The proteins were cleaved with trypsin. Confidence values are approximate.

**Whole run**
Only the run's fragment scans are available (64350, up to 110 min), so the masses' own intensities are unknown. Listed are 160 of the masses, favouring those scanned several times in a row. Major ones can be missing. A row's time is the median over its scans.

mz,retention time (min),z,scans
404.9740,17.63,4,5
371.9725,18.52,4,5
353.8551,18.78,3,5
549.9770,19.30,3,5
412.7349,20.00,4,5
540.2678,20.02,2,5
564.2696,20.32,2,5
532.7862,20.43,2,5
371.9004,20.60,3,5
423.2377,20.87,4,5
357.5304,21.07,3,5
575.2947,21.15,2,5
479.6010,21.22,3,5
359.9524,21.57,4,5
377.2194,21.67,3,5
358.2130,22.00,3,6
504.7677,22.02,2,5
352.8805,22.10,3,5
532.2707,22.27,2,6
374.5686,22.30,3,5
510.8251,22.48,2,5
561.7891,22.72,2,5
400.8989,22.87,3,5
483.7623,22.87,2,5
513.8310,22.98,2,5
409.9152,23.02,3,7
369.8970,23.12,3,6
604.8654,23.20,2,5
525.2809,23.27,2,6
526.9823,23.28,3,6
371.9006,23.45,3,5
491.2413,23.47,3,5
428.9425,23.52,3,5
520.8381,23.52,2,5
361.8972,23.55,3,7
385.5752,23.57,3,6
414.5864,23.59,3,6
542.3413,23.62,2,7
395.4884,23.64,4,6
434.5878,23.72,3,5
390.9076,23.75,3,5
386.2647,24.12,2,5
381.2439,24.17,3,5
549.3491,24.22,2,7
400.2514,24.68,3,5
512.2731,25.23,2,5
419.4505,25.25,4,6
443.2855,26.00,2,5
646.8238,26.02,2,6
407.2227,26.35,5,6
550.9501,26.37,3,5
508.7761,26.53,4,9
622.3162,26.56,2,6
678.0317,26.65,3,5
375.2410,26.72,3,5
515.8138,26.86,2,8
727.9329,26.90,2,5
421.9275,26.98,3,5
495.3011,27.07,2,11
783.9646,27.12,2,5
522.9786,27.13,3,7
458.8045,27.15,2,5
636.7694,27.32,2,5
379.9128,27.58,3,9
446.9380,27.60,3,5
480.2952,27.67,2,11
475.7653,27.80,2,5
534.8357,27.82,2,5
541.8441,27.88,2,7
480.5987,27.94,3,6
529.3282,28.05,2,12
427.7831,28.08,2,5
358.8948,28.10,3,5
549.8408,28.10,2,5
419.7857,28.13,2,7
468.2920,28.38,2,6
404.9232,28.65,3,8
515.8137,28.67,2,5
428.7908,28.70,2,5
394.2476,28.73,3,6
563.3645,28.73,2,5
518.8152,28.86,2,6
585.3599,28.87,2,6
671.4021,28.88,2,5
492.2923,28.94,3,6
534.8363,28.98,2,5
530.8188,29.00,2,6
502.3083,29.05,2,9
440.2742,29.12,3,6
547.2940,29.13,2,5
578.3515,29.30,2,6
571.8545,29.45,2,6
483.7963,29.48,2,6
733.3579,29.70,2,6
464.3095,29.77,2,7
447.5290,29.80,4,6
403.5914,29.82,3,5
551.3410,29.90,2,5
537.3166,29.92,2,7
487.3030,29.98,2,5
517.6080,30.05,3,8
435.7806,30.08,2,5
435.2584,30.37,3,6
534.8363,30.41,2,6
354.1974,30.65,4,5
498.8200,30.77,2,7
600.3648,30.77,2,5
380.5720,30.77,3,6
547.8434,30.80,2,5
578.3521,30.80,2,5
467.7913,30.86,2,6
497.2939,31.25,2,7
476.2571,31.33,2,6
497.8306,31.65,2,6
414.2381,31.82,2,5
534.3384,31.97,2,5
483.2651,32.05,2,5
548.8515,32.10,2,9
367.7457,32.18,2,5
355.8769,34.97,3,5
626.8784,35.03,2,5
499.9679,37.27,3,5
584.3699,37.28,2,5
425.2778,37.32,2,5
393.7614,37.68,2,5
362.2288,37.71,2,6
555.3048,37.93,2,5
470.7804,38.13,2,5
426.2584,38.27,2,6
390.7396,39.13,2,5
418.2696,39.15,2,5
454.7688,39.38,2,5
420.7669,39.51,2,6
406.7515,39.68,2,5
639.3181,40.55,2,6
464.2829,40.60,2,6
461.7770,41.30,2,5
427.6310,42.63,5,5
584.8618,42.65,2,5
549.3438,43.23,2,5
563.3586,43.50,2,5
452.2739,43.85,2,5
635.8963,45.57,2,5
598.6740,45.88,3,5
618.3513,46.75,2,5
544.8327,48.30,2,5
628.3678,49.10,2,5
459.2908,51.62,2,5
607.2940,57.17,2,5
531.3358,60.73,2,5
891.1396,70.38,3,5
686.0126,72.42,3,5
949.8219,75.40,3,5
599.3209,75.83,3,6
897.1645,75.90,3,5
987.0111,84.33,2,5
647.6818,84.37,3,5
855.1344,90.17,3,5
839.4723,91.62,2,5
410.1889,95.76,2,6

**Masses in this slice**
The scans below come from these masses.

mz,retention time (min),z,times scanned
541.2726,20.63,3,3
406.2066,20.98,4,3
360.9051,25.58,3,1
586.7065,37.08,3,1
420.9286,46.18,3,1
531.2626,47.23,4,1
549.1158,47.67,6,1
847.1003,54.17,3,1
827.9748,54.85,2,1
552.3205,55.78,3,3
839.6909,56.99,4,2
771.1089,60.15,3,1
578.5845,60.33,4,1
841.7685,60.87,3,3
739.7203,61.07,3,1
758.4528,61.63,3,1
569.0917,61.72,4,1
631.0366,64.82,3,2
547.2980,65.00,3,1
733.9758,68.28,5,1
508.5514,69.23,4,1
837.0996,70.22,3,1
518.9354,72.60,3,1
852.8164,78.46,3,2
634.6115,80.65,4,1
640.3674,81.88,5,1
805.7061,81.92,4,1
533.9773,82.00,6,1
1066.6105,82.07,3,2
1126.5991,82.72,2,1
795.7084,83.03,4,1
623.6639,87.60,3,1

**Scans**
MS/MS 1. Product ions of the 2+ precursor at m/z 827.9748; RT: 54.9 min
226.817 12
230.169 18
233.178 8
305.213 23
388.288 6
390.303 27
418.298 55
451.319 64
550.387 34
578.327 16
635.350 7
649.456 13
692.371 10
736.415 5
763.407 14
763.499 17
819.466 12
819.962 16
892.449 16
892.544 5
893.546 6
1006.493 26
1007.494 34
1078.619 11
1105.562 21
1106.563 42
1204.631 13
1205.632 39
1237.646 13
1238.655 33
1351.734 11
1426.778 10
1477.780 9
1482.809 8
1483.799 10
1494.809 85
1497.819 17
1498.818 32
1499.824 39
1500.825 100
Suggested sequence: [TMTpro]-IC[Carbamidomethyl]GGAENVVK[TMTpro]
ID confidence: 0.99
Peak labels:
m/z 451.319: y1
m/z 550.387: y2
m/z 649.456: y3
m/z 763.499: y4
m/z 892.544: y5
m/z 1237.646: y9
m/z 418.298: b1
m/z 578.327: b2
m/z 635.350: b3
m/z 692.371: b4
m/z 763.407: b5
m/z 892.449: b6
m/z 1006.493: b7
m/z 1105.562: b8
m/z 1204.631: b9
m/z 390.303: a1
m/z 819.466: prec-NH3++
m/z 305.213: intact tag
m/z 819.962: prec-NH3++ 13C

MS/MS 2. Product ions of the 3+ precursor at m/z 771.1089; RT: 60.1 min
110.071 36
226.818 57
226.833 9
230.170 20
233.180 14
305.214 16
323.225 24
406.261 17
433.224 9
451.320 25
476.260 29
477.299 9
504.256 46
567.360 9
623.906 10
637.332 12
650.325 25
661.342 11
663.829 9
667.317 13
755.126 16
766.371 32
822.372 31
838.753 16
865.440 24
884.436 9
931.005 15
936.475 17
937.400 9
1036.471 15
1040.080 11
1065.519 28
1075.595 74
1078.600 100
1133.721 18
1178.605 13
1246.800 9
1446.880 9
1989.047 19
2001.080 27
Suggested sequence: [TMTpro]-TAC[Carbamidomethyl]EVAEISYK[TMTpro]K[TMTpro]
ID confidence: 0.99
Peak labels:
m/z 451.320: y1
m/z 1133.721: y4
m/z 567.360: y4++
m/z 1246.800: y5
m/z 623.906: y5++
m/z 1446.880: y7
m/z 406.261: b1
m/z 477.299: b2
m/z 637.332: b3
m/z 766.371: b4
m/z 865.440: b5
m/z 936.475: b6
m/z 1065.519: b7
m/z 1178.605: b8
m/z 931.005: b11++
m/z 305.214: intact tag

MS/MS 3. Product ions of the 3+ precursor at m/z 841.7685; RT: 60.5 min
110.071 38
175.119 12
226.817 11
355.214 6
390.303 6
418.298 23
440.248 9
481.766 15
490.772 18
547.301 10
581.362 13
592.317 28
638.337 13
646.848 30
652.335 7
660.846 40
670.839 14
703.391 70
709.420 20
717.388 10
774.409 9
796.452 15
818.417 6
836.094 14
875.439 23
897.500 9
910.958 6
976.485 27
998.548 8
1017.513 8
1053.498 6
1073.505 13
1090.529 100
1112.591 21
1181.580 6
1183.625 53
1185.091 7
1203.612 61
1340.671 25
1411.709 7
Suggested sequence: [TMTpro]-IYQSTTNAHINTGDGVGMAIR
ID confidence: 0.50
Lower-ranked matches: [TMTpro]-IYQSTTNAHINTGDGVGMALR (prob. 0.50)
These differ only by I and L, which have the same mass.
Peak labels (first sequence):
m/z 175.119: y1
m/z 547.301: y5
m/z 703.391: y7
m/z 818.417: y8
m/z 875.439: y9
m/z 976.485: y10
m/z 1090.529: y11
m/z 1203.612: y12
m/z 1340.671: y13
m/z 670.839: y13++
m/z 1411.709: y14
m/z 1053.498: y20++
m/z 418.298: b1
m/z 581.362: b2
m/z 709.420: b3
m/z 796.452: b4
m/z 897.500: b5
m/z 998.548: b6
m/z 1112.591: b7
m/z 1183.625: b8
m/z 660.846: b9++
m/z 717.388: b10++
m/z 774.409: b11++
m/z 910.958: b14++
m/z 1017.513: b17++
m/z 1073.505: y11-NH3
m/z 652.335: b9-NH3++
m/z 390.303: a1
m/z 836.094: prec-NH3+++
m/z 110.071: imm. H

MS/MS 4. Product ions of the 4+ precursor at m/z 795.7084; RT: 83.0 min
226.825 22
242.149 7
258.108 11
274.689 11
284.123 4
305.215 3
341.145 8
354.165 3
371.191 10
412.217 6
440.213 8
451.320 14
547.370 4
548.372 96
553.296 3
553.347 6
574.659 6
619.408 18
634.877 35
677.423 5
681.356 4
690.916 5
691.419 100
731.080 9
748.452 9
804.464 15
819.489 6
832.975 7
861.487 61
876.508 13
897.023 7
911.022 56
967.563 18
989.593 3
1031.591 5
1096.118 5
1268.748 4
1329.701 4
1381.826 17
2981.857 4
Suggested sequence: [TMTpro]-TK[TMTpro]D[Dehydrated]GIYLPEGGVIQEIGAEAPK[TMTpro]
ID confidence: 0.45
Lower-ranked matches: [TMTpro]-T[Dehydrated]K[TMTpro]DGIYLPEGGVIQEIGAEAPK[TMTpro] (prob. 0.45)
Positional isomers that this scan does not fully resolve.
Peak labels (first sequence):
m/z 451.320: y1
m/z 548.372: y2
m/z 274.689: y2++
m/z 619.408: y3
m/z 748.452: y4
m/z 819.489: y5
m/z 876.508: y6
m/z 989.593: y7
m/z 553.347: b5++
m/z 1268.748: b6
m/z 634.877: b6++
m/z 1381.826: b7
m/z 691.419: b7++
m/z 804.464: b9++
m/z 832.975: b10++
m/z 861.487: b11++
m/z 911.022: b12++
m/z 967.563: b13++
m/z 1031.591: b14++
m/z 1096.118: b15++
m/z 242.149: internal IQ
m/z 258.108: internal QE
m/z 284.123: internal PEG
m/z 341.145: internal PEGG
m/z 371.191: internal IQE
m/z 440.213: internal PEGGV
m/z 553.296: internal PEGGVI
m/z 305.215: intact tag

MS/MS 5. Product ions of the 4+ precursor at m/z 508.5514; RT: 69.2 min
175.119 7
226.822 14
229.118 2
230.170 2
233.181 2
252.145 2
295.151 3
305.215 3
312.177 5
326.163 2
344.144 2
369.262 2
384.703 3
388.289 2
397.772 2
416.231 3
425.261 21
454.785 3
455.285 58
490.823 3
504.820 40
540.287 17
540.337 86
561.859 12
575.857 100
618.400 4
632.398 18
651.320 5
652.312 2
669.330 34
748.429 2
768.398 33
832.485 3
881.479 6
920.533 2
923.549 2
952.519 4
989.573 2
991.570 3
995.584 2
Suggested sequence: [TMTpro]-K[TMTpro]GDVAAIVEDLHR
ID confidence: 0.99
Peak labels:
m/z 175.119: y1
m/z 312.177: y2
m/z 425.261: y3
m/z 540.287: y4
m/z 669.330: y5
m/z 768.398: y6
m/z 384.703: y6++
m/z 881.479: y7
m/z 952.519: y8
m/z 369.262: b1++
m/z 397.772: b2++
m/z 455.285: b3++
m/z 504.820: b4++
m/z 540.337: b5++
m/z 575.857: b6++
m/z 632.398: b7++
m/z 295.151: y2-NH3
m/z 651.320: y5-H2O
m/z 326.163: y5-H2O++
m/z 920.533: b12-NH3++
m/z 229.118: internal VE
m/z 344.144: internal VED
m/z 305.215: intact tag

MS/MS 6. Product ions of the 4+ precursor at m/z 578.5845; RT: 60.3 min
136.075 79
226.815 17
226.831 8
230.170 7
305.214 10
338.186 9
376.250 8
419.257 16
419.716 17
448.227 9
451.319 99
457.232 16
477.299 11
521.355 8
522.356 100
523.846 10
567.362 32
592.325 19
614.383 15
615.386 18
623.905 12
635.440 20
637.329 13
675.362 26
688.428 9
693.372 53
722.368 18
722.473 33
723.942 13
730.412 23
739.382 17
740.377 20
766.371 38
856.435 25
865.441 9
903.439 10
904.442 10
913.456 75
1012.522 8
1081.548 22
The same neutral mass as scan 2, in a different charge state and at about the same time. Shared peaks include scan 2's b2, b3, b4, b5, y1, y4++ and y5++.
Suggested sequence: [TMTpro]-TAC[Carbamidomethyl]EVAEISYK[TMTpro]K[TMTpro]
ID confidence: 0.98
Peak labels:
m/z 451.319: y1
m/z 523.846: y3++
m/z 567.362: y4++
m/z 623.905: y5++
m/z 688.428: y6++
m/z 723.942: y7++
m/z 477.299: b2
m/z 637.329: b3
m/z 766.371: b4
m/z 865.441: b5
m/z 615.386: y5-NH3++
m/z 136.075: imm. Y
m/z 305.214: intact tag

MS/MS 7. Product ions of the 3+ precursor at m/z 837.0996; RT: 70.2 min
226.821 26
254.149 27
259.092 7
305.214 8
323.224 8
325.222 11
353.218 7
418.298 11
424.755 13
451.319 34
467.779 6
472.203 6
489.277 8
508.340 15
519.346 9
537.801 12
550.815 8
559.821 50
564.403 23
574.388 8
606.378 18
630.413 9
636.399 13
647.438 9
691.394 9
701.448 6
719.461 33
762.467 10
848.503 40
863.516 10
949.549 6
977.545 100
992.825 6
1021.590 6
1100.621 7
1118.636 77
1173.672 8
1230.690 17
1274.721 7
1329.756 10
Suggested sequence: [TMTpro]-TDGIFSYQC[Carbamidomethyl]PETAVQGK[TMTpro]
ID confidence: 0.90
Peak labels:
m/z 451.319: y1
m/z 508.340: y2
m/z 636.399: y3
m/z 691.394: b4
m/z 305.214: intact tag

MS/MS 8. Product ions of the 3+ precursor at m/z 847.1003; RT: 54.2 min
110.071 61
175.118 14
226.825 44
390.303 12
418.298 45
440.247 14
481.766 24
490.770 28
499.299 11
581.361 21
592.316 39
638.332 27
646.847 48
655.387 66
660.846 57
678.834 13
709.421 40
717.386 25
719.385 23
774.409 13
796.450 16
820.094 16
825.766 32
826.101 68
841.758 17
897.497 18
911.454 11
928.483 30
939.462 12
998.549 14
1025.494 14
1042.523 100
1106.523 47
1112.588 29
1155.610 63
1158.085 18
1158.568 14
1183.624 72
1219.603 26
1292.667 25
Suggested sequence: [TMTpro]-IYQSTTNAHINTGDGVGM[Oxidation]AIR
ID confidence: 0.50
Lower-ranked matches: [TMTpro]-IYQSTTNAHINTGDGVGM[Oxidation]ALR (prob. 0.50)
These differ only by I and L, which have the same mass.
Peak labels (first sequence):
m/z 175.118: y1
m/z 719.385: y7
m/z 1106.523: y11
m/z 1219.603: y12
m/z 678.834: y13++
m/z 418.298: b1
m/z 581.361: b2
m/z 709.421: b3
m/z 796.450: b4
m/z 897.497: b5
m/z 998.549: b6
m/z 1112.588: b7
m/z 1183.624: b8
m/z 660.846: b9++
m/z 717.386: b10++
m/z 774.409: b11++
m/z 939.462: b15++
m/z 499.299: y5-CH4SO
m/z 655.387: y7-CH4SO
m/z 928.483: y10-CH4SO
m/z 1042.523: y11-CH4SO
m/z 1155.610: y12-CH4SO
m/z 1292.667: y13-CH4SO
m/z 390.303: a1
m/z 825.766: prec-CH4SO+++
m/z 110.071: imm. H
m/z 826.101: prec-CH4SO+++ 13C

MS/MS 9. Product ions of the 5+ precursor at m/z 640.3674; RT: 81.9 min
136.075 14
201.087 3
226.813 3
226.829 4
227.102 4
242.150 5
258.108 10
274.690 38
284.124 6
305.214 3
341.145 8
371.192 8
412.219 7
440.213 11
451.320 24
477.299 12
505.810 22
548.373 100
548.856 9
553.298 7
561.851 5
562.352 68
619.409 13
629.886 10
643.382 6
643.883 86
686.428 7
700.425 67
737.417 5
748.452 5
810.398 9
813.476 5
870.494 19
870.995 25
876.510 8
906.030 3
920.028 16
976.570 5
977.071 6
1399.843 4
Suggested sequence: [TMTpro]-TK[TMTpro]DGIYLPEGGVIQEIGAEAPK[TMTpro]
ID confidence: 0.99
Peak labels:
m/z 451.320: y1
m/z 548.373: y2
m/z 274.690: y2++
m/z 619.409: y3
m/z 748.452: y4
m/z 876.510: y6
m/z 477.299: b3++
m/z 505.810: b4++
m/z 562.352: b5++
m/z 643.883: b6++
m/z 1399.843: b7
m/z 700.425: b7++
m/z 813.476: b9++
m/z 870.494: b11++
m/z 920.028: b12++
m/z 976.570: b13++
m/z 201.087: internal AE
m/z 227.102: internal PE
m/z 242.150: internal IQ
m/z 258.108: internal QE
m/z 284.124: internal PEG
m/z 341.145: internal PEGG
m/z 371.192: internal IQE
m/z 440.213: internal PEGGV
m/z 553.298: internal PEGGVI
m/z 136.075: imm. Y
m/z 305.214: intact tag
m/z 870.995: b11++ 13C
m/z 977.071: b13++ 13C

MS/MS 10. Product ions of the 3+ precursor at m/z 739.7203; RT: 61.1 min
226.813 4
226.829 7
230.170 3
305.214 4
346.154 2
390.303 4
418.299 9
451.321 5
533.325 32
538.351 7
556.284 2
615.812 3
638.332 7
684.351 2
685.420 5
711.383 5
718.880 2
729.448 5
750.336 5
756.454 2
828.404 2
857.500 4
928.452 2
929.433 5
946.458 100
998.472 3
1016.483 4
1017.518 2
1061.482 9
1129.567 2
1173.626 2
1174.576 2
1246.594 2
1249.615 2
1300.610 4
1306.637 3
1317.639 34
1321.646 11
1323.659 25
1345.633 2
Suggested sequence: [TMTpro]-YTN[Deamidated]SGTSITGSSAFSK[TMTpro]
ID confidence: 0.85
Lower-ranked matches: something unlisted (prob. 0.15)
Peak labels:
m/z 451.321: y1
m/z 538.351: y2
m/z 685.420: y3
m/z 756.454: y4
m/z 684.351: b3
m/z 828.404: b5
m/z 1016.483: b7
m/z 1129.567: b8
m/z 998.472: b7-H2O
m/z 305.214: intact tag

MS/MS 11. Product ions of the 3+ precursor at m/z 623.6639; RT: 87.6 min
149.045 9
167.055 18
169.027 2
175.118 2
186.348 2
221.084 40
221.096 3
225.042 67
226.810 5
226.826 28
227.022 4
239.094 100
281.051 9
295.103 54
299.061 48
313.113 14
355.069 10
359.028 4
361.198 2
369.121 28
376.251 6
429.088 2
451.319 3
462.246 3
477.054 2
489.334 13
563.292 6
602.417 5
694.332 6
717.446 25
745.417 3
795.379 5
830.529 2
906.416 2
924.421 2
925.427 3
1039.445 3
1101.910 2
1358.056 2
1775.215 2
Suggested sequence: [TMTpro]-ALLDIDETMTTWR
ID confidence: 0.99
Peak labels:
m/z 175.118: y1
m/z 361.198: y2
m/z 462.246: y3
m/z 563.292: y4
m/z 694.332: y5
m/z 795.379: y6
m/z 924.421: y7
m/z 1039.445: y8
m/z 376.251: b1
m/z 489.334: b2
m/z 602.417: b3
m/z 717.446: b4
m/z 830.529: b5
m/z 906.416: y7-H2O

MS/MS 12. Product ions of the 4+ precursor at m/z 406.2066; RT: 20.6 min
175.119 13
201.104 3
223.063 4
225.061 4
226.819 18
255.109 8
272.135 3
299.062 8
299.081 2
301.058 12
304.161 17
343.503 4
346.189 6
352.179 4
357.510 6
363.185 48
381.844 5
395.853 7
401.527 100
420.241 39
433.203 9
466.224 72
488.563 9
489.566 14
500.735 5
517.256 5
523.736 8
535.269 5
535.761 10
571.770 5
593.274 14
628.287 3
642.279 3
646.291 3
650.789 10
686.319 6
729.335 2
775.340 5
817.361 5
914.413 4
Suggested sequence: [TMTpro]-DDRPMNREER
ID confidence: 0.99
Peak labels:
m/z 175.119: y1
m/z 304.161: y2
m/z 433.203: y3
m/z 352.179: y5++
m/z 466.224: y7++
m/z 363.185: y8+++
m/z 401.527: y9+++
m/z 420.241: b1
m/z 535.269: b2
m/z 346.189: b3++
m/z 517.256: b6++
m/z 686.319: y5-NH3
m/z 817.361: y6-NH3
m/z 914.413: y7-NH3
m/z 535.761: y8-NH3++
m/z 593.274: y9-NH3++
m/z 272.135: internal DR
m/z 628.287: internal PMNRE

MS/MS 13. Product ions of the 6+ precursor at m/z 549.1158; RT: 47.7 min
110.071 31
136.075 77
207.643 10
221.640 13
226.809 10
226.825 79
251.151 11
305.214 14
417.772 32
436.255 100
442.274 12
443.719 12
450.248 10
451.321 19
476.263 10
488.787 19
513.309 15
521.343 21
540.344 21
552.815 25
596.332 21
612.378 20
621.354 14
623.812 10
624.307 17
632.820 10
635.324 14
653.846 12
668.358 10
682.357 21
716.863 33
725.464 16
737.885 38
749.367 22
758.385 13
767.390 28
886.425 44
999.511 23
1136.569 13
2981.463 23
Suggested sequence: [TMTpro]-HAVIHNQSN[Deamidated]GSTYTPLQHIHNGQGAFR
ID confidence: 0.90
Peak labels:
m/z 450.248: y4
m/z 635.324: y6
m/z 749.367: y7
m/z 886.425: y8
m/z 443.719: y8++
m/z 999.511: y9
m/z 1136.569: y10
m/z 632.820: y11++
m/z 737.885: y13++
m/z 442.274: b1
m/z 221.640: b1++
m/z 513.309: b2
m/z 612.378: b3
m/z 725.464: b4
m/z 488.787: b6++
m/z 552.815: b7++
m/z 596.332: b8++
m/z 653.846: b9++
m/z 682.357: b10++
m/z 624.307: y11-NH3++
m/z 716.863: b11-H2O++
m/z 767.390: b12-H2O++
m/z 251.151: internal IH
m/z 476.263: internal PLQH
m/z 110.071: imm. H
m/z 136.075: imm. Y
m/z 305.214: intact tag

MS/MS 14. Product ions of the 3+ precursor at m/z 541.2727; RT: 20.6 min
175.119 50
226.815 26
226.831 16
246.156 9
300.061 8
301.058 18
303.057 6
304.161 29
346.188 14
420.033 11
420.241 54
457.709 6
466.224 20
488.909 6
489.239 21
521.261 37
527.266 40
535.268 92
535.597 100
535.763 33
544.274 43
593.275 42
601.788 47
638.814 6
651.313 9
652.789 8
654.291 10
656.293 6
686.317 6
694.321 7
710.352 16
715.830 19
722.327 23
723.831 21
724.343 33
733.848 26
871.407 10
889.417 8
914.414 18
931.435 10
Same neutral mass as scan 12, at another charge and at about the same time. The peaks in common include scan 12's b1, b2, b3++, y1, y2 and y7++.
Suggested sequence: [TMTpro]-DDRPMNREER
ID confidence: 0.98
Peak labels:
m/z 175.119: y1
m/z 304.161: y2
m/z 931.435: y7
m/z 466.224: y7++
m/z 544.274: y8++
m/z 601.788: y9++
m/z 420.241: b1
m/z 535.268: b2
m/z 346.188: b3++
m/z 724.343: b9++
m/z 686.317: y5-NH3
m/z 914.414: y7-NH3
m/z 457.709: y7-NH3++
m/z 535.763: y8-NH3++
m/z 593.275: y9-NH3++
m/z 651.313: b8-NH3++
m/z 715.830: b9-NH3++
m/z 535.597: prec-NH3+++

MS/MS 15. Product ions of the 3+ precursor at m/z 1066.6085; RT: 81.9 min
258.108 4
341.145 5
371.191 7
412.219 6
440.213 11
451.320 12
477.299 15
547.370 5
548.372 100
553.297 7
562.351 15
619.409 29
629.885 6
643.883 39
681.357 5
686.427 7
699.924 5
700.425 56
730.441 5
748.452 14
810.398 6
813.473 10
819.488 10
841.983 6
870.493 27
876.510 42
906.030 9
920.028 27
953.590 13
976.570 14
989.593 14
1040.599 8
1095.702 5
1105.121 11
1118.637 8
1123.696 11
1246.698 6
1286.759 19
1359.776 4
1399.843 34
Same neutral mass as scan 9, at another charge and at about the same time. Recurring here: scan 9's b11++, b12++, b13++, y1, y2, y3, y4 and y6.
Suggested sequence: [TMTpro]-TK[TMTpro]DGIYLPEGGVIQEIGAEAPK[TMTpro]
ID confidence: 0.99
Peak labels:
m/z 451.320: y1
m/z 548.372: y2
m/z 619.409: y3
m/z 748.452: y4
m/z 819.488: y5
m/z 876.510: y6
m/z 989.593: y7
m/z 1118.637: y8
m/z 1246.698: y9
m/z 1359.776: y10
m/z 953.590: b3
m/z 477.299: b3++
m/z 1123.696: b5
m/z 562.351: b5++
m/z 1286.759: b6
m/z 643.883: b6++
m/z 1399.843: b7
m/z 700.425: b7++
m/z 813.473: b9++
m/z 841.983: b10++
m/z 870.493: b11++
m/z 920.028: b12++
m/z 976.570: b13++
m/z 1040.599: b14++
m/z 1105.121: b15++
m/z 730.441: y4-H2O
m/z 1095.702: a5
m/z 258.108: internal QE
m/z 341.145: internal PEGG
m/z 371.191: internal IQE
m/z 440.213: internal PEGGV
m/z 553.297: internal PEGGVI

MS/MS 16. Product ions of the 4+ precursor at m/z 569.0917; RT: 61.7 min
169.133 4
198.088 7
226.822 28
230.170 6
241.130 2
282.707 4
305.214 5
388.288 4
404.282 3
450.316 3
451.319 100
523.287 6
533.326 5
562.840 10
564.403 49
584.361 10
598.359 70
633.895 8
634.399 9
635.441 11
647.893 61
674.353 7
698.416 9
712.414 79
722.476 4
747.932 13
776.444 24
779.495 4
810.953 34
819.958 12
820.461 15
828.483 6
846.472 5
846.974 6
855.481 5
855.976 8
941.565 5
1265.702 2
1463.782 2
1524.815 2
Suggested sequence: [TMTpro]-VEPARPVAAVEAGSALK[TMTpro]
ID confidence: 0.99
Peak labels:
m/z 451.319: y1
m/z 564.403: y2
m/z 282.707: y2++
m/z 635.441: y3
m/z 722.476: y4
m/z 779.495: y5
m/z 404.282: b1
m/z 533.326: b2
m/z 562.840: b8++
m/z 598.359: b9++
m/z 647.893: b10++
m/z 712.414: b11++
m/z 747.932: b12++
m/z 776.444: b13++
m/z 819.958: b14++
m/z 855.481: b15++
m/z 810.953: b14-H2O++
m/z 846.472: b15-H2O++
m/z 305.214: intact tag
m/z 820.461: b14++ 13C
m/z 846.974: b15-H2O++ 13C
m/z 855.976: b15++ 13C

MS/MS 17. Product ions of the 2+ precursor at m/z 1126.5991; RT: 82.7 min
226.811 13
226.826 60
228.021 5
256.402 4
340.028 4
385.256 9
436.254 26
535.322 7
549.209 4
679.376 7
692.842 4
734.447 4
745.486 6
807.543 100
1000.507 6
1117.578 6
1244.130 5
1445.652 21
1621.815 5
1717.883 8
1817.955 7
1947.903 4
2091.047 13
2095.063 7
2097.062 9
Suggested sequence: [TMTpro]-MVGSGTYNSEDPLVLPIR
ID confidence: 0.90
Peak labels:
m/z 385.256: y3
m/z 807.543: y7
m/z 1717.883: y16
m/z 436.254: b1
m/z 535.322: b2
m/z 679.376: b4
m/z 1000.507: b7
m/z 1445.652: b11

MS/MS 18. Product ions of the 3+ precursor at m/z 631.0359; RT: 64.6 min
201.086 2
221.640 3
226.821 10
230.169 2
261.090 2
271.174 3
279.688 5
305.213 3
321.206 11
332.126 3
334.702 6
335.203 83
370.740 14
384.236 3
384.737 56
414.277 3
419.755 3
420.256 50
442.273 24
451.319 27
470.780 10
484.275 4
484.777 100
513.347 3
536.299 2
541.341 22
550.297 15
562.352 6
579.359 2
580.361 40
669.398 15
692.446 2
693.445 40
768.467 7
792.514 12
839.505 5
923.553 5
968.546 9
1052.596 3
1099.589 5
Suggested sequence: [TMTpro]-HVQVAEMVIEK[TMTpro]
ID confidence: 0.99
Peak labels:
m/z 451.319: y1
m/z 580.361: y2
m/z 693.445: y3
m/z 792.514: y4
m/z 923.553: y5
m/z 1052.596: y6
m/z 442.273: b1
m/z 221.640: b1++
m/z 541.341: b2
m/z 271.174: b2++
m/z 669.398: b3
m/z 335.203: b3++
m/z 768.467: b4
m/z 384.737: b4++
m/z 839.505: b5
m/z 420.256: b5++
m/z 968.546: b6
m/z 484.777: b6++
m/z 1099.589: b7
m/z 550.297: b7++
m/z 562.352: y2-H2O
m/z 414.277: a1
m/z 513.347: a2
m/z 201.086: internal AE
m/z 261.090: internal EM
m/z 332.126: internal AEM
m/z 305.213: intact tag

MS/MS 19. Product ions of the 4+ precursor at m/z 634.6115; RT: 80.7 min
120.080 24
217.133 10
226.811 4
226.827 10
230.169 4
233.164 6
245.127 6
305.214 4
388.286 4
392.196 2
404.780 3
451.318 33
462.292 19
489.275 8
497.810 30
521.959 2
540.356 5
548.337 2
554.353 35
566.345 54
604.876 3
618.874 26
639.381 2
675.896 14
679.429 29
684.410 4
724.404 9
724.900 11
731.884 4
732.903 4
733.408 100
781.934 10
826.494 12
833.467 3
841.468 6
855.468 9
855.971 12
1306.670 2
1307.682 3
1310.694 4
Suggested sequence: [TMTpro]-AK[TMTpro]DALENDPFFLDK[TMTpro]
ID confidence: 0.99
Peak labels:
m/z 451.318: y1
m/z 566.345: y2
m/z 679.429: y3
m/z 826.494: y4
m/z 404.780: b2++
m/z 462.292: b3++
m/z 497.810: b4++
m/z 554.353: b5++
m/z 618.874: b6++
m/z 675.896: b7++
m/z 733.408: b8++
m/z 781.934: b9++
m/z 855.468: b10++
m/z 548.337: y2-H2O
m/z 724.404: b8-H2O++
m/z 724.900: b8-NH3++
m/z 217.133: internal PF-CO
m/z 245.127: internal PF
m/z 392.196: internal PFF
m/z 120.080: imm. F
m/z 305.214: intact tag
m/z 855.971: b10++ 13C

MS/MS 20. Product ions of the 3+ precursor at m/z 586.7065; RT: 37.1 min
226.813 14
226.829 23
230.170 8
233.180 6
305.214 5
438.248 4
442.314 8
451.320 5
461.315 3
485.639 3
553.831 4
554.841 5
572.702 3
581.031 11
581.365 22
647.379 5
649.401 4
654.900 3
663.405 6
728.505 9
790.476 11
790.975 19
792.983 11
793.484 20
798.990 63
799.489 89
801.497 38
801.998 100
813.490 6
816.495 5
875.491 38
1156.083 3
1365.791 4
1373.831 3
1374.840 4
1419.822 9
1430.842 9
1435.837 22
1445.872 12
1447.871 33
Suggested sequence: [TMTpro]-RGEIDK[TMTpro]K[TMTpro]
ID confidence: 0.90
Peak labels:
m/z 451.320: y1
m/z 442.314: y2++
m/z 649.401: y6++
m/z 461.315: b1
m/z 647.379: b3
m/z 875.491: b5
m/z 438.248: b5++
m/z 581.031: prec-NH3+++
m/z 305.214: intact tag
m/z 581.365: prec-NH3+++ 13C

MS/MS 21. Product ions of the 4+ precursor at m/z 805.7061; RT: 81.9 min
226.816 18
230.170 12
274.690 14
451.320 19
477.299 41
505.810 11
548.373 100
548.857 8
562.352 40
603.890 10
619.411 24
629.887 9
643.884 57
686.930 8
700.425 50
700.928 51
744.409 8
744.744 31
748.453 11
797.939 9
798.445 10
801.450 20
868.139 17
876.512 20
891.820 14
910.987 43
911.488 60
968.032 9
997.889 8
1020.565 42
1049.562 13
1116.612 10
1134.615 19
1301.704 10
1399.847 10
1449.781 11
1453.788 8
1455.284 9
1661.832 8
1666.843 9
Against scan 15, the neutral mass is about 21.99 Da heavier. Recurring here: that scan's b6++, b7, b7++, y1, y2, y3, y4 and y6.
Suggested sequence: [TMTpro]-TK[TMTpro]DGIYLPEGGVIQEIGAEAPK[TMTpro] plus a sodium ion in place of a proton (+21.982 Da), site not determined
ID confidence: 0.90
Peak labels:
m/z 451.320: y1
m/z 548.373: y2
m/z 274.690: y2++
m/z 619.411: y3
m/z 748.453: y4
m/z 876.512: y6
m/z 797.939: y13++
m/z 910.987: y15++
m/z 477.299: b3++
m/z 505.810: b4++
m/z 562.352: b5++
m/z 643.884: b6++
m/z 1399.847: b7
m/z 700.425: b7++
m/z 801.450: prec-NH3++++
m/z 700.928: b7++ 13C
m/z 798.445: y13++ 13C
m/z 911.488: y15++ 13C

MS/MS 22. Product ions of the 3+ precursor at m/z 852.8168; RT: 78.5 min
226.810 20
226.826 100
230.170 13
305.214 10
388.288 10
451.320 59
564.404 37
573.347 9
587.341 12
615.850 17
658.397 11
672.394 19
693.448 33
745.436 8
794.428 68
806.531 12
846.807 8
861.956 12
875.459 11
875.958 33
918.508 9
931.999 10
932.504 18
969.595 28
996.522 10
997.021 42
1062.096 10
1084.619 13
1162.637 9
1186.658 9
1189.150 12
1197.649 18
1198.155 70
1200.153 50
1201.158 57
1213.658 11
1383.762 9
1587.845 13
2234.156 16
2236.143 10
Suggested sequence: [TMTpro]-EGSK[TMTpro]YGIEDYLEIK[TMTpro]
ID confidence: 0.99
Peak labels:
m/z 451.320: y1
m/z 564.404: y2
m/z 693.448: y3
m/z 806.531: y4
m/z 969.595: y5
m/z 1084.619: y6
m/z 1213.658: y7
m/z 1383.762: y9
m/z 1062.096: y13++
m/z 587.341: b5++
m/z 615.850: b6++
m/z 672.394: b7++
m/z 1587.845: b9
m/z 794.428: b9++
m/z 875.958: b10++
m/z 932.504: b11++
m/z 997.021: b12++
m/z 846.807: prec-H2O+++
m/z 305.214: intact tag

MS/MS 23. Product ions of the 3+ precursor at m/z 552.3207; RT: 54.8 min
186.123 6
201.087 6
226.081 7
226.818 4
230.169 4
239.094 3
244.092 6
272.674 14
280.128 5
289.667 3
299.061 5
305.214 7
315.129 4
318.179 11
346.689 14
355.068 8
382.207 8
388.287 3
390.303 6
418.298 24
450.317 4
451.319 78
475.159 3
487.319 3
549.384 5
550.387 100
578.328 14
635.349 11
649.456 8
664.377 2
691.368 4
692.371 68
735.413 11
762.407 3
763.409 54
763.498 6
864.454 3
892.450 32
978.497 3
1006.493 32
Same neutral mass as scan 1, at another charge and at about the same time. Shared peaks include scan 1's b4, b5, b6, b7, y1, y2, y3 and y4.
Suggested sequence: [TMTpro]-IC[Carbamidomethyl]GGAENVVK[TMTpro]
ID confidence: 0.99
Peak labels:
m/z 451.319: y1
m/z 550.387: y2
m/z 649.456: y3
m/z 763.498: y4
m/z 418.298: b1
m/z 578.328: b2
m/z 635.349: b3
m/z 692.371: b4
m/z 763.409: b5
m/z 892.450: b6
m/z 1006.493: b7
m/z 390.303: a1
m/z 664.377: a4
m/z 735.413: a5
m/z 864.454: a6
m/z 978.497: a7
m/z 201.087: internal AE
m/z 226.081: internal EN-H2O
m/z 244.092: internal EN
m/z 315.129: internal AEN
m/z 305.214: intact tag

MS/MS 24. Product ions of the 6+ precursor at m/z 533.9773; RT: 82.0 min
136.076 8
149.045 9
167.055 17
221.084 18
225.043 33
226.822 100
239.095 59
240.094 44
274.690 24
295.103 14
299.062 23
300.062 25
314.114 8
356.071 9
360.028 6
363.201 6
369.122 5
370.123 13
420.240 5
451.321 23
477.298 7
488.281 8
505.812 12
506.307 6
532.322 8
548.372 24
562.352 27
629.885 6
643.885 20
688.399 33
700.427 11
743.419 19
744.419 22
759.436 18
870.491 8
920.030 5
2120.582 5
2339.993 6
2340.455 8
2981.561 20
Suggested sequence: [TMTpro]-TK[TMTpro]DGIYLPEGGVIQEIGAEAPK[TMTpro] isolated at M+1
ID confidence: 0.90
Peak labels:
m/z 451.321: y1
m/z 548.372: y2
m/z 274.690: y2++
m/z 477.298: b3++
m/z 505.812: b4++
m/z 562.352: b5++
m/z 643.885: b6++
m/z 700.427: b7++
m/z 870.491: b11++
m/z 920.030: b12++
m/z 136.076: imm. Y

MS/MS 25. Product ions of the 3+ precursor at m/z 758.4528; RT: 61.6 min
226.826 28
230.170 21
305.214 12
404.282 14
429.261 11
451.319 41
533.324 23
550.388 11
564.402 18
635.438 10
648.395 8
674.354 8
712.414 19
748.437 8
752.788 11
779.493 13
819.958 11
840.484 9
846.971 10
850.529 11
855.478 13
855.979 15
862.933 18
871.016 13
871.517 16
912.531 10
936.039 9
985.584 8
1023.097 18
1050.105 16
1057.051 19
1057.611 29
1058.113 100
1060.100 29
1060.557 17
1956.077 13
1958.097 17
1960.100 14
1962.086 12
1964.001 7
The same neutral mass as scan 16, in a different charge state and at about the same time. Shared peaks include that scan's b2, b11++, b14++, b15++, y1, y2, y3 and y5.
Suggested sequence: [TMTpro]-VEPARPVAAVEAGSALK[TMTpro]
ID confidence: 0.99
Peak labels:
m/z 451.319: y1
m/z 564.402: y2
m/z 635.438: y3
m/z 779.493: y5
m/z 850.529: y6
m/z 871.016: y15++
m/z 404.282: b1
m/z 533.324: b2
m/z 429.261: b5++
m/z 712.414: b11++
m/z 819.958: b14++
m/z 855.478: b15++
m/z 840.484: b5-NH3
m/z 846.971: b15-NH3++
m/z 305.214: intact tag
m/z 855.979: b15++ 13C
m/z 871.517: y15++ 13C

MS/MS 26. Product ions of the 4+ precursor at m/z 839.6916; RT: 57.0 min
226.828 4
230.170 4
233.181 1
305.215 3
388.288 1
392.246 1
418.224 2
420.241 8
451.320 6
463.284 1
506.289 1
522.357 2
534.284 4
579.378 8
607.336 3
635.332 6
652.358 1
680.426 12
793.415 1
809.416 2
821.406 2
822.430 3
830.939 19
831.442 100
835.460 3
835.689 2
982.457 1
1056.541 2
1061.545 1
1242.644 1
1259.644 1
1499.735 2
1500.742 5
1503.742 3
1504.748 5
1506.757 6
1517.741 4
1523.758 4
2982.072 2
Suggested sequence: unidentified

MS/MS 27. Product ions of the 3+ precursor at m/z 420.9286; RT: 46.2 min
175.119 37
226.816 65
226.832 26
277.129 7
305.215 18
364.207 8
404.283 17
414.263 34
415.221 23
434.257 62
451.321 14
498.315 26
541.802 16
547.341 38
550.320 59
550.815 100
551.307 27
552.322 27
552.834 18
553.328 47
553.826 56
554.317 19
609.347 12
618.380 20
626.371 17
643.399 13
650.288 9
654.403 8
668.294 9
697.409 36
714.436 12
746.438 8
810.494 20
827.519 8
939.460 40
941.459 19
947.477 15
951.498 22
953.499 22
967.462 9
Suggested sequence: [TMTpro]-EIAQALRR
ID confidence: 0.65
Lower-ranked matches: [TMTpro]-ELAQALRR (prob. 0.35)
These differ only by I and L, which have the same mass.
Peak labels (first sequence):
m/z 175.119: y1
m/z 643.399: y5
m/z 714.436: y6
m/z 827.519: y7
m/z 414.263: y7++
m/z 434.257: b1
m/z 547.341: b2
m/z 618.380: b3
m/z 746.438: b4
m/z 498.315: y4-NH3
m/z 626.371: y5-NH3
m/z 697.409: y6-NH3
m/z 810.494: y7-NH3
m/z 305.215: intact tag

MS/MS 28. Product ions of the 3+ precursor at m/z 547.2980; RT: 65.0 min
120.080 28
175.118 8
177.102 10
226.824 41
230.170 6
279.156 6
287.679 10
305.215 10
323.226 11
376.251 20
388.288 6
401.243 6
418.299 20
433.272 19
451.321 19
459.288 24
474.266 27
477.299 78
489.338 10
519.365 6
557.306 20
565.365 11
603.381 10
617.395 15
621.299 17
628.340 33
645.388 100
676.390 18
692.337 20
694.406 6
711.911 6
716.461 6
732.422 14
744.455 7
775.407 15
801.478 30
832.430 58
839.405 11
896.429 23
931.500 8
Suggested sequence: [TMTpro]-ATPAVGFAM[Oxidation]GLER
ID confidence: 0.99
Peak labels:
m/z 175.118: y1
m/z 474.266: y4
m/z 621.299: y5
m/z 692.337: y6
m/z 839.405: y7
m/z 896.429: y8
m/z 376.251: b1
m/z 477.299: b2
m/z 645.388: b4
m/z 744.455: b5
m/z 801.478: b6
m/z 557.306: y5-CH4SO
m/z 628.340: y6-CH4SO
m/z 775.407: y7-CH4SO
m/z 832.430: y8-CH4SO
m/z 931.500: y9-CH4SO
m/z 459.288: b2-H2O
m/z 617.395: a4
m/z 716.461: a5
m/z 120.080: imm. F
m/z 305.215: intact tag

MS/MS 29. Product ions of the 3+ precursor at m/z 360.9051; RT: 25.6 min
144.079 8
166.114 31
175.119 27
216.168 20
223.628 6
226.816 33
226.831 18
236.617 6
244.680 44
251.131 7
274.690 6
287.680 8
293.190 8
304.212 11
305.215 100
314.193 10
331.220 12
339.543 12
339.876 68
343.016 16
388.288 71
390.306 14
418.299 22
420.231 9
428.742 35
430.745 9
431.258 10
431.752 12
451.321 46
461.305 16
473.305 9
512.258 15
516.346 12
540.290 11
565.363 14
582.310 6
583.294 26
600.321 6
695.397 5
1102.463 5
Suggested sequence: unidentified

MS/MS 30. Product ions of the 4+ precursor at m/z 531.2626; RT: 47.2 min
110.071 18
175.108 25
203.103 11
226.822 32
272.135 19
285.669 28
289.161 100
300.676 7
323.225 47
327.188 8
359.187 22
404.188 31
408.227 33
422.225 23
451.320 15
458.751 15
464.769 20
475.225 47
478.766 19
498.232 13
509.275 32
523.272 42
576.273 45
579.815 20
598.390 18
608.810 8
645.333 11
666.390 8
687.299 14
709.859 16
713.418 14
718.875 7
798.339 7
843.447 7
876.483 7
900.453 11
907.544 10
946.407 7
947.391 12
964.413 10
Suggested sequence: [TMTpro]-TTGWSAHIMEQTADNR
ID confidence: 0.99
Peak labels:
m/z 289.161: y2
m/z 404.188: y3
m/z 475.225: y4
m/z 576.273: y5
m/z 964.413: y8
m/z 523.272: b7++
m/z 579.815: b8++
m/z 645.333: b9++
m/z 709.859: b10++
m/z 272.135: y2-NH3
m/z 687.299: y6-NH3
m/z 946.407: y8-H2O
m/z 947.391: y8-NH3
m/z 110.071: imm. H

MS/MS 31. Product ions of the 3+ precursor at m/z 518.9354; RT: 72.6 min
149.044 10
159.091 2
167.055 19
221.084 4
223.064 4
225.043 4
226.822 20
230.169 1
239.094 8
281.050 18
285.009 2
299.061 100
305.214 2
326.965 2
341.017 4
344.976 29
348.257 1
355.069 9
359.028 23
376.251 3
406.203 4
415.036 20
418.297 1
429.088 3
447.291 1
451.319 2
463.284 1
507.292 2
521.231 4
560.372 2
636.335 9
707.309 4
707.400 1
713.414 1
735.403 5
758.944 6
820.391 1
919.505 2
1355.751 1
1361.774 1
Suggested sequence: [TMTpro]-AMEVIWDSGSR
ID confidence: 0.90
Peak labels:
m/z 406.203: y4
m/z 521.231: y5
m/z 707.309: y6
m/z 820.391: y7
m/z 376.251: b1
m/z 507.292: b2
m/z 636.335: b3
m/z 735.403: b4
m/z 348.257: a1
m/z 159.091: imm. W
m/z 305.214: intact tag

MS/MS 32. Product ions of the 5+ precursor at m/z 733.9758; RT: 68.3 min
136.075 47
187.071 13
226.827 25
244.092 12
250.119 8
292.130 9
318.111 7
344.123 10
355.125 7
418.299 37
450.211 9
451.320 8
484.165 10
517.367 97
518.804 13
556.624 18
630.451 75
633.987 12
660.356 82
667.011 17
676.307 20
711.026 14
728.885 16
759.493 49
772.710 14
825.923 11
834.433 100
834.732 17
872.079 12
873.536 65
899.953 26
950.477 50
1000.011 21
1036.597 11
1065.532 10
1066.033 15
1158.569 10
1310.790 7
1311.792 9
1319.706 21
Suggested sequence: [TMTpro]-LVIENYQGEGEMVTMPNHPNK[TMTpro]PEMGSR
ID confidence: 0.99
Peak labels:
m/z 450.211: y4
m/z 676.307: y6
m/z 1319.706: y9
m/z 660.356: y9++
m/z 728.885: y10++
m/z 834.433: y12++
m/z 556.624: y12+++
m/z 899.953: y13++
m/z 950.477: y14++
m/z 633.987: y14+++
m/z 1000.011: y15++
m/z 667.011: y15+++
m/z 1065.532: y16++
m/z 1158.569: y18++
m/z 772.710: y18+++
m/z 834.732: y20+++
m/z 418.299: b1
m/z 517.367: b2
m/z 630.451: b3
m/z 759.493: b4
m/z 873.536: b5
m/z 1036.597: b6
m/z 825.923: y12-NH3++
m/z 187.071: internal GE
m/z 244.092: internal EN
m/z 292.130: internal YQ
m/z 318.111: internal GEM
m/z 136.075: imm. Y
m/z 1066.033: y16++ 13C

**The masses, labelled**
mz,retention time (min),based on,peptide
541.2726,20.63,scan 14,[TMTpro]-DDRPMNREER
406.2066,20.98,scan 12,[TMTpro]-DDRPMNREER
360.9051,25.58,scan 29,no label
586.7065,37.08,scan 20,[TMTpro]-RGEIDK[TMTpro]K[TMTpro]
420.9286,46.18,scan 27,[TMTpro]-EIAQALRR (I or L uncertain)
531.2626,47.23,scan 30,[TMTpro]-TTGWSAHIMEQTADNR
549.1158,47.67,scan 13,[TMTpro]-HAVIHNQSN[Deamidated]GSTYTPLQHIHNGQGAFR
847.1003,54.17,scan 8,[TMTpro]-IYQSTTNAHINTGDGVGM[Oxidation]AIR (I or L uncertain)
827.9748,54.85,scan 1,[TMTpro]-IC[Carbamidomethyl]GGAENVVK[TMTpro]
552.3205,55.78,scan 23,[TMTpro]-IC[Carbamidomethyl]GGAENVVK[TMTpro]
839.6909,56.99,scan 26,no label
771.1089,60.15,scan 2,[TMTpro]-TAC[Carbamidomethyl]EVAEISYK[TMTpro]K[TMTpro]
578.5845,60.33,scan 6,[TMTpro]-TAC[Carbamidomethyl]EVAEISYK[TMTpro]K[TMTpro]
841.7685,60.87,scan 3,[TMTpro]-IYQSTTNAHINTGDGVGMAIR (I or L uncertain)
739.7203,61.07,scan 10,[TMTpro]-YTN[Deamidated]SGTSITGSSAFSK[TMTpro]
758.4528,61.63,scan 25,[TMTpro]-VEPARPVAAVEAGSALK[TMTpro]
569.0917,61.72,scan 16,[TMTpro]-VEPARPVAAVEAGSALK[TMTpro]
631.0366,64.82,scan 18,[TMTpro]-HVQVAEMVIEK[TMTpro]
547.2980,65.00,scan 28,[TMTpro]-ATPAVGFAM[Oxidation]GLER
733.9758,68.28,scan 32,[TMTpro]-LVIENYQGEGEMVTMPNHPNK[TMTpro]PEMGSR
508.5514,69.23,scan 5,[TMTpro]-K[TMTpro]GDVAAIVEDLHR
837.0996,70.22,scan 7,[TMTpro]-TDGIFSYQC[Carbamidomethyl]PETAVQGK[TMTpro]
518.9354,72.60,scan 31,[TMTpro]-AMEVIWDSGSR
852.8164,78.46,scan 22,[TMTpro]-EGSK[TMTpro]YGIEDYLEIK[TMTpro]
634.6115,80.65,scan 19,[TMTpro]-AK[TMTpro]DALENDPFFLDK[TMTpro]
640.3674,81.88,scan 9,[TMTpro]-TK[TMTpro]DGIYLPEGGVIQEIGAEAPK[TMTpro]
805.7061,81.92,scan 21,[TMTpro]-TK[TMTpro]DGIYLPEGGVIQEIGAEAPK[TMTpro] + a sodium ion in place of a proton (+21.982 Da) (site open)
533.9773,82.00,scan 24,[TMTpro]-TK[TMTpro]DGIYLPEGGVIQEIGAEAPK[TMTpro] isolated at M+1
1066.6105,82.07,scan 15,[TMTpro]-TK[TMTpro]DGIYLPEGGVIQEIGAEAPK[TMTpro]
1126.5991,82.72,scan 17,[TMTpro]-MVGSGTYNSEDPLVLPIR
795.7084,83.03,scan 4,[TMTpro]-TK[TMTpro]D[Dehydrated]GIYLPEGGVIQEIGAEAPK[TMTpro] (site uncertain)
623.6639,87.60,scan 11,[TMTpro]-ALLDIDETMTTWR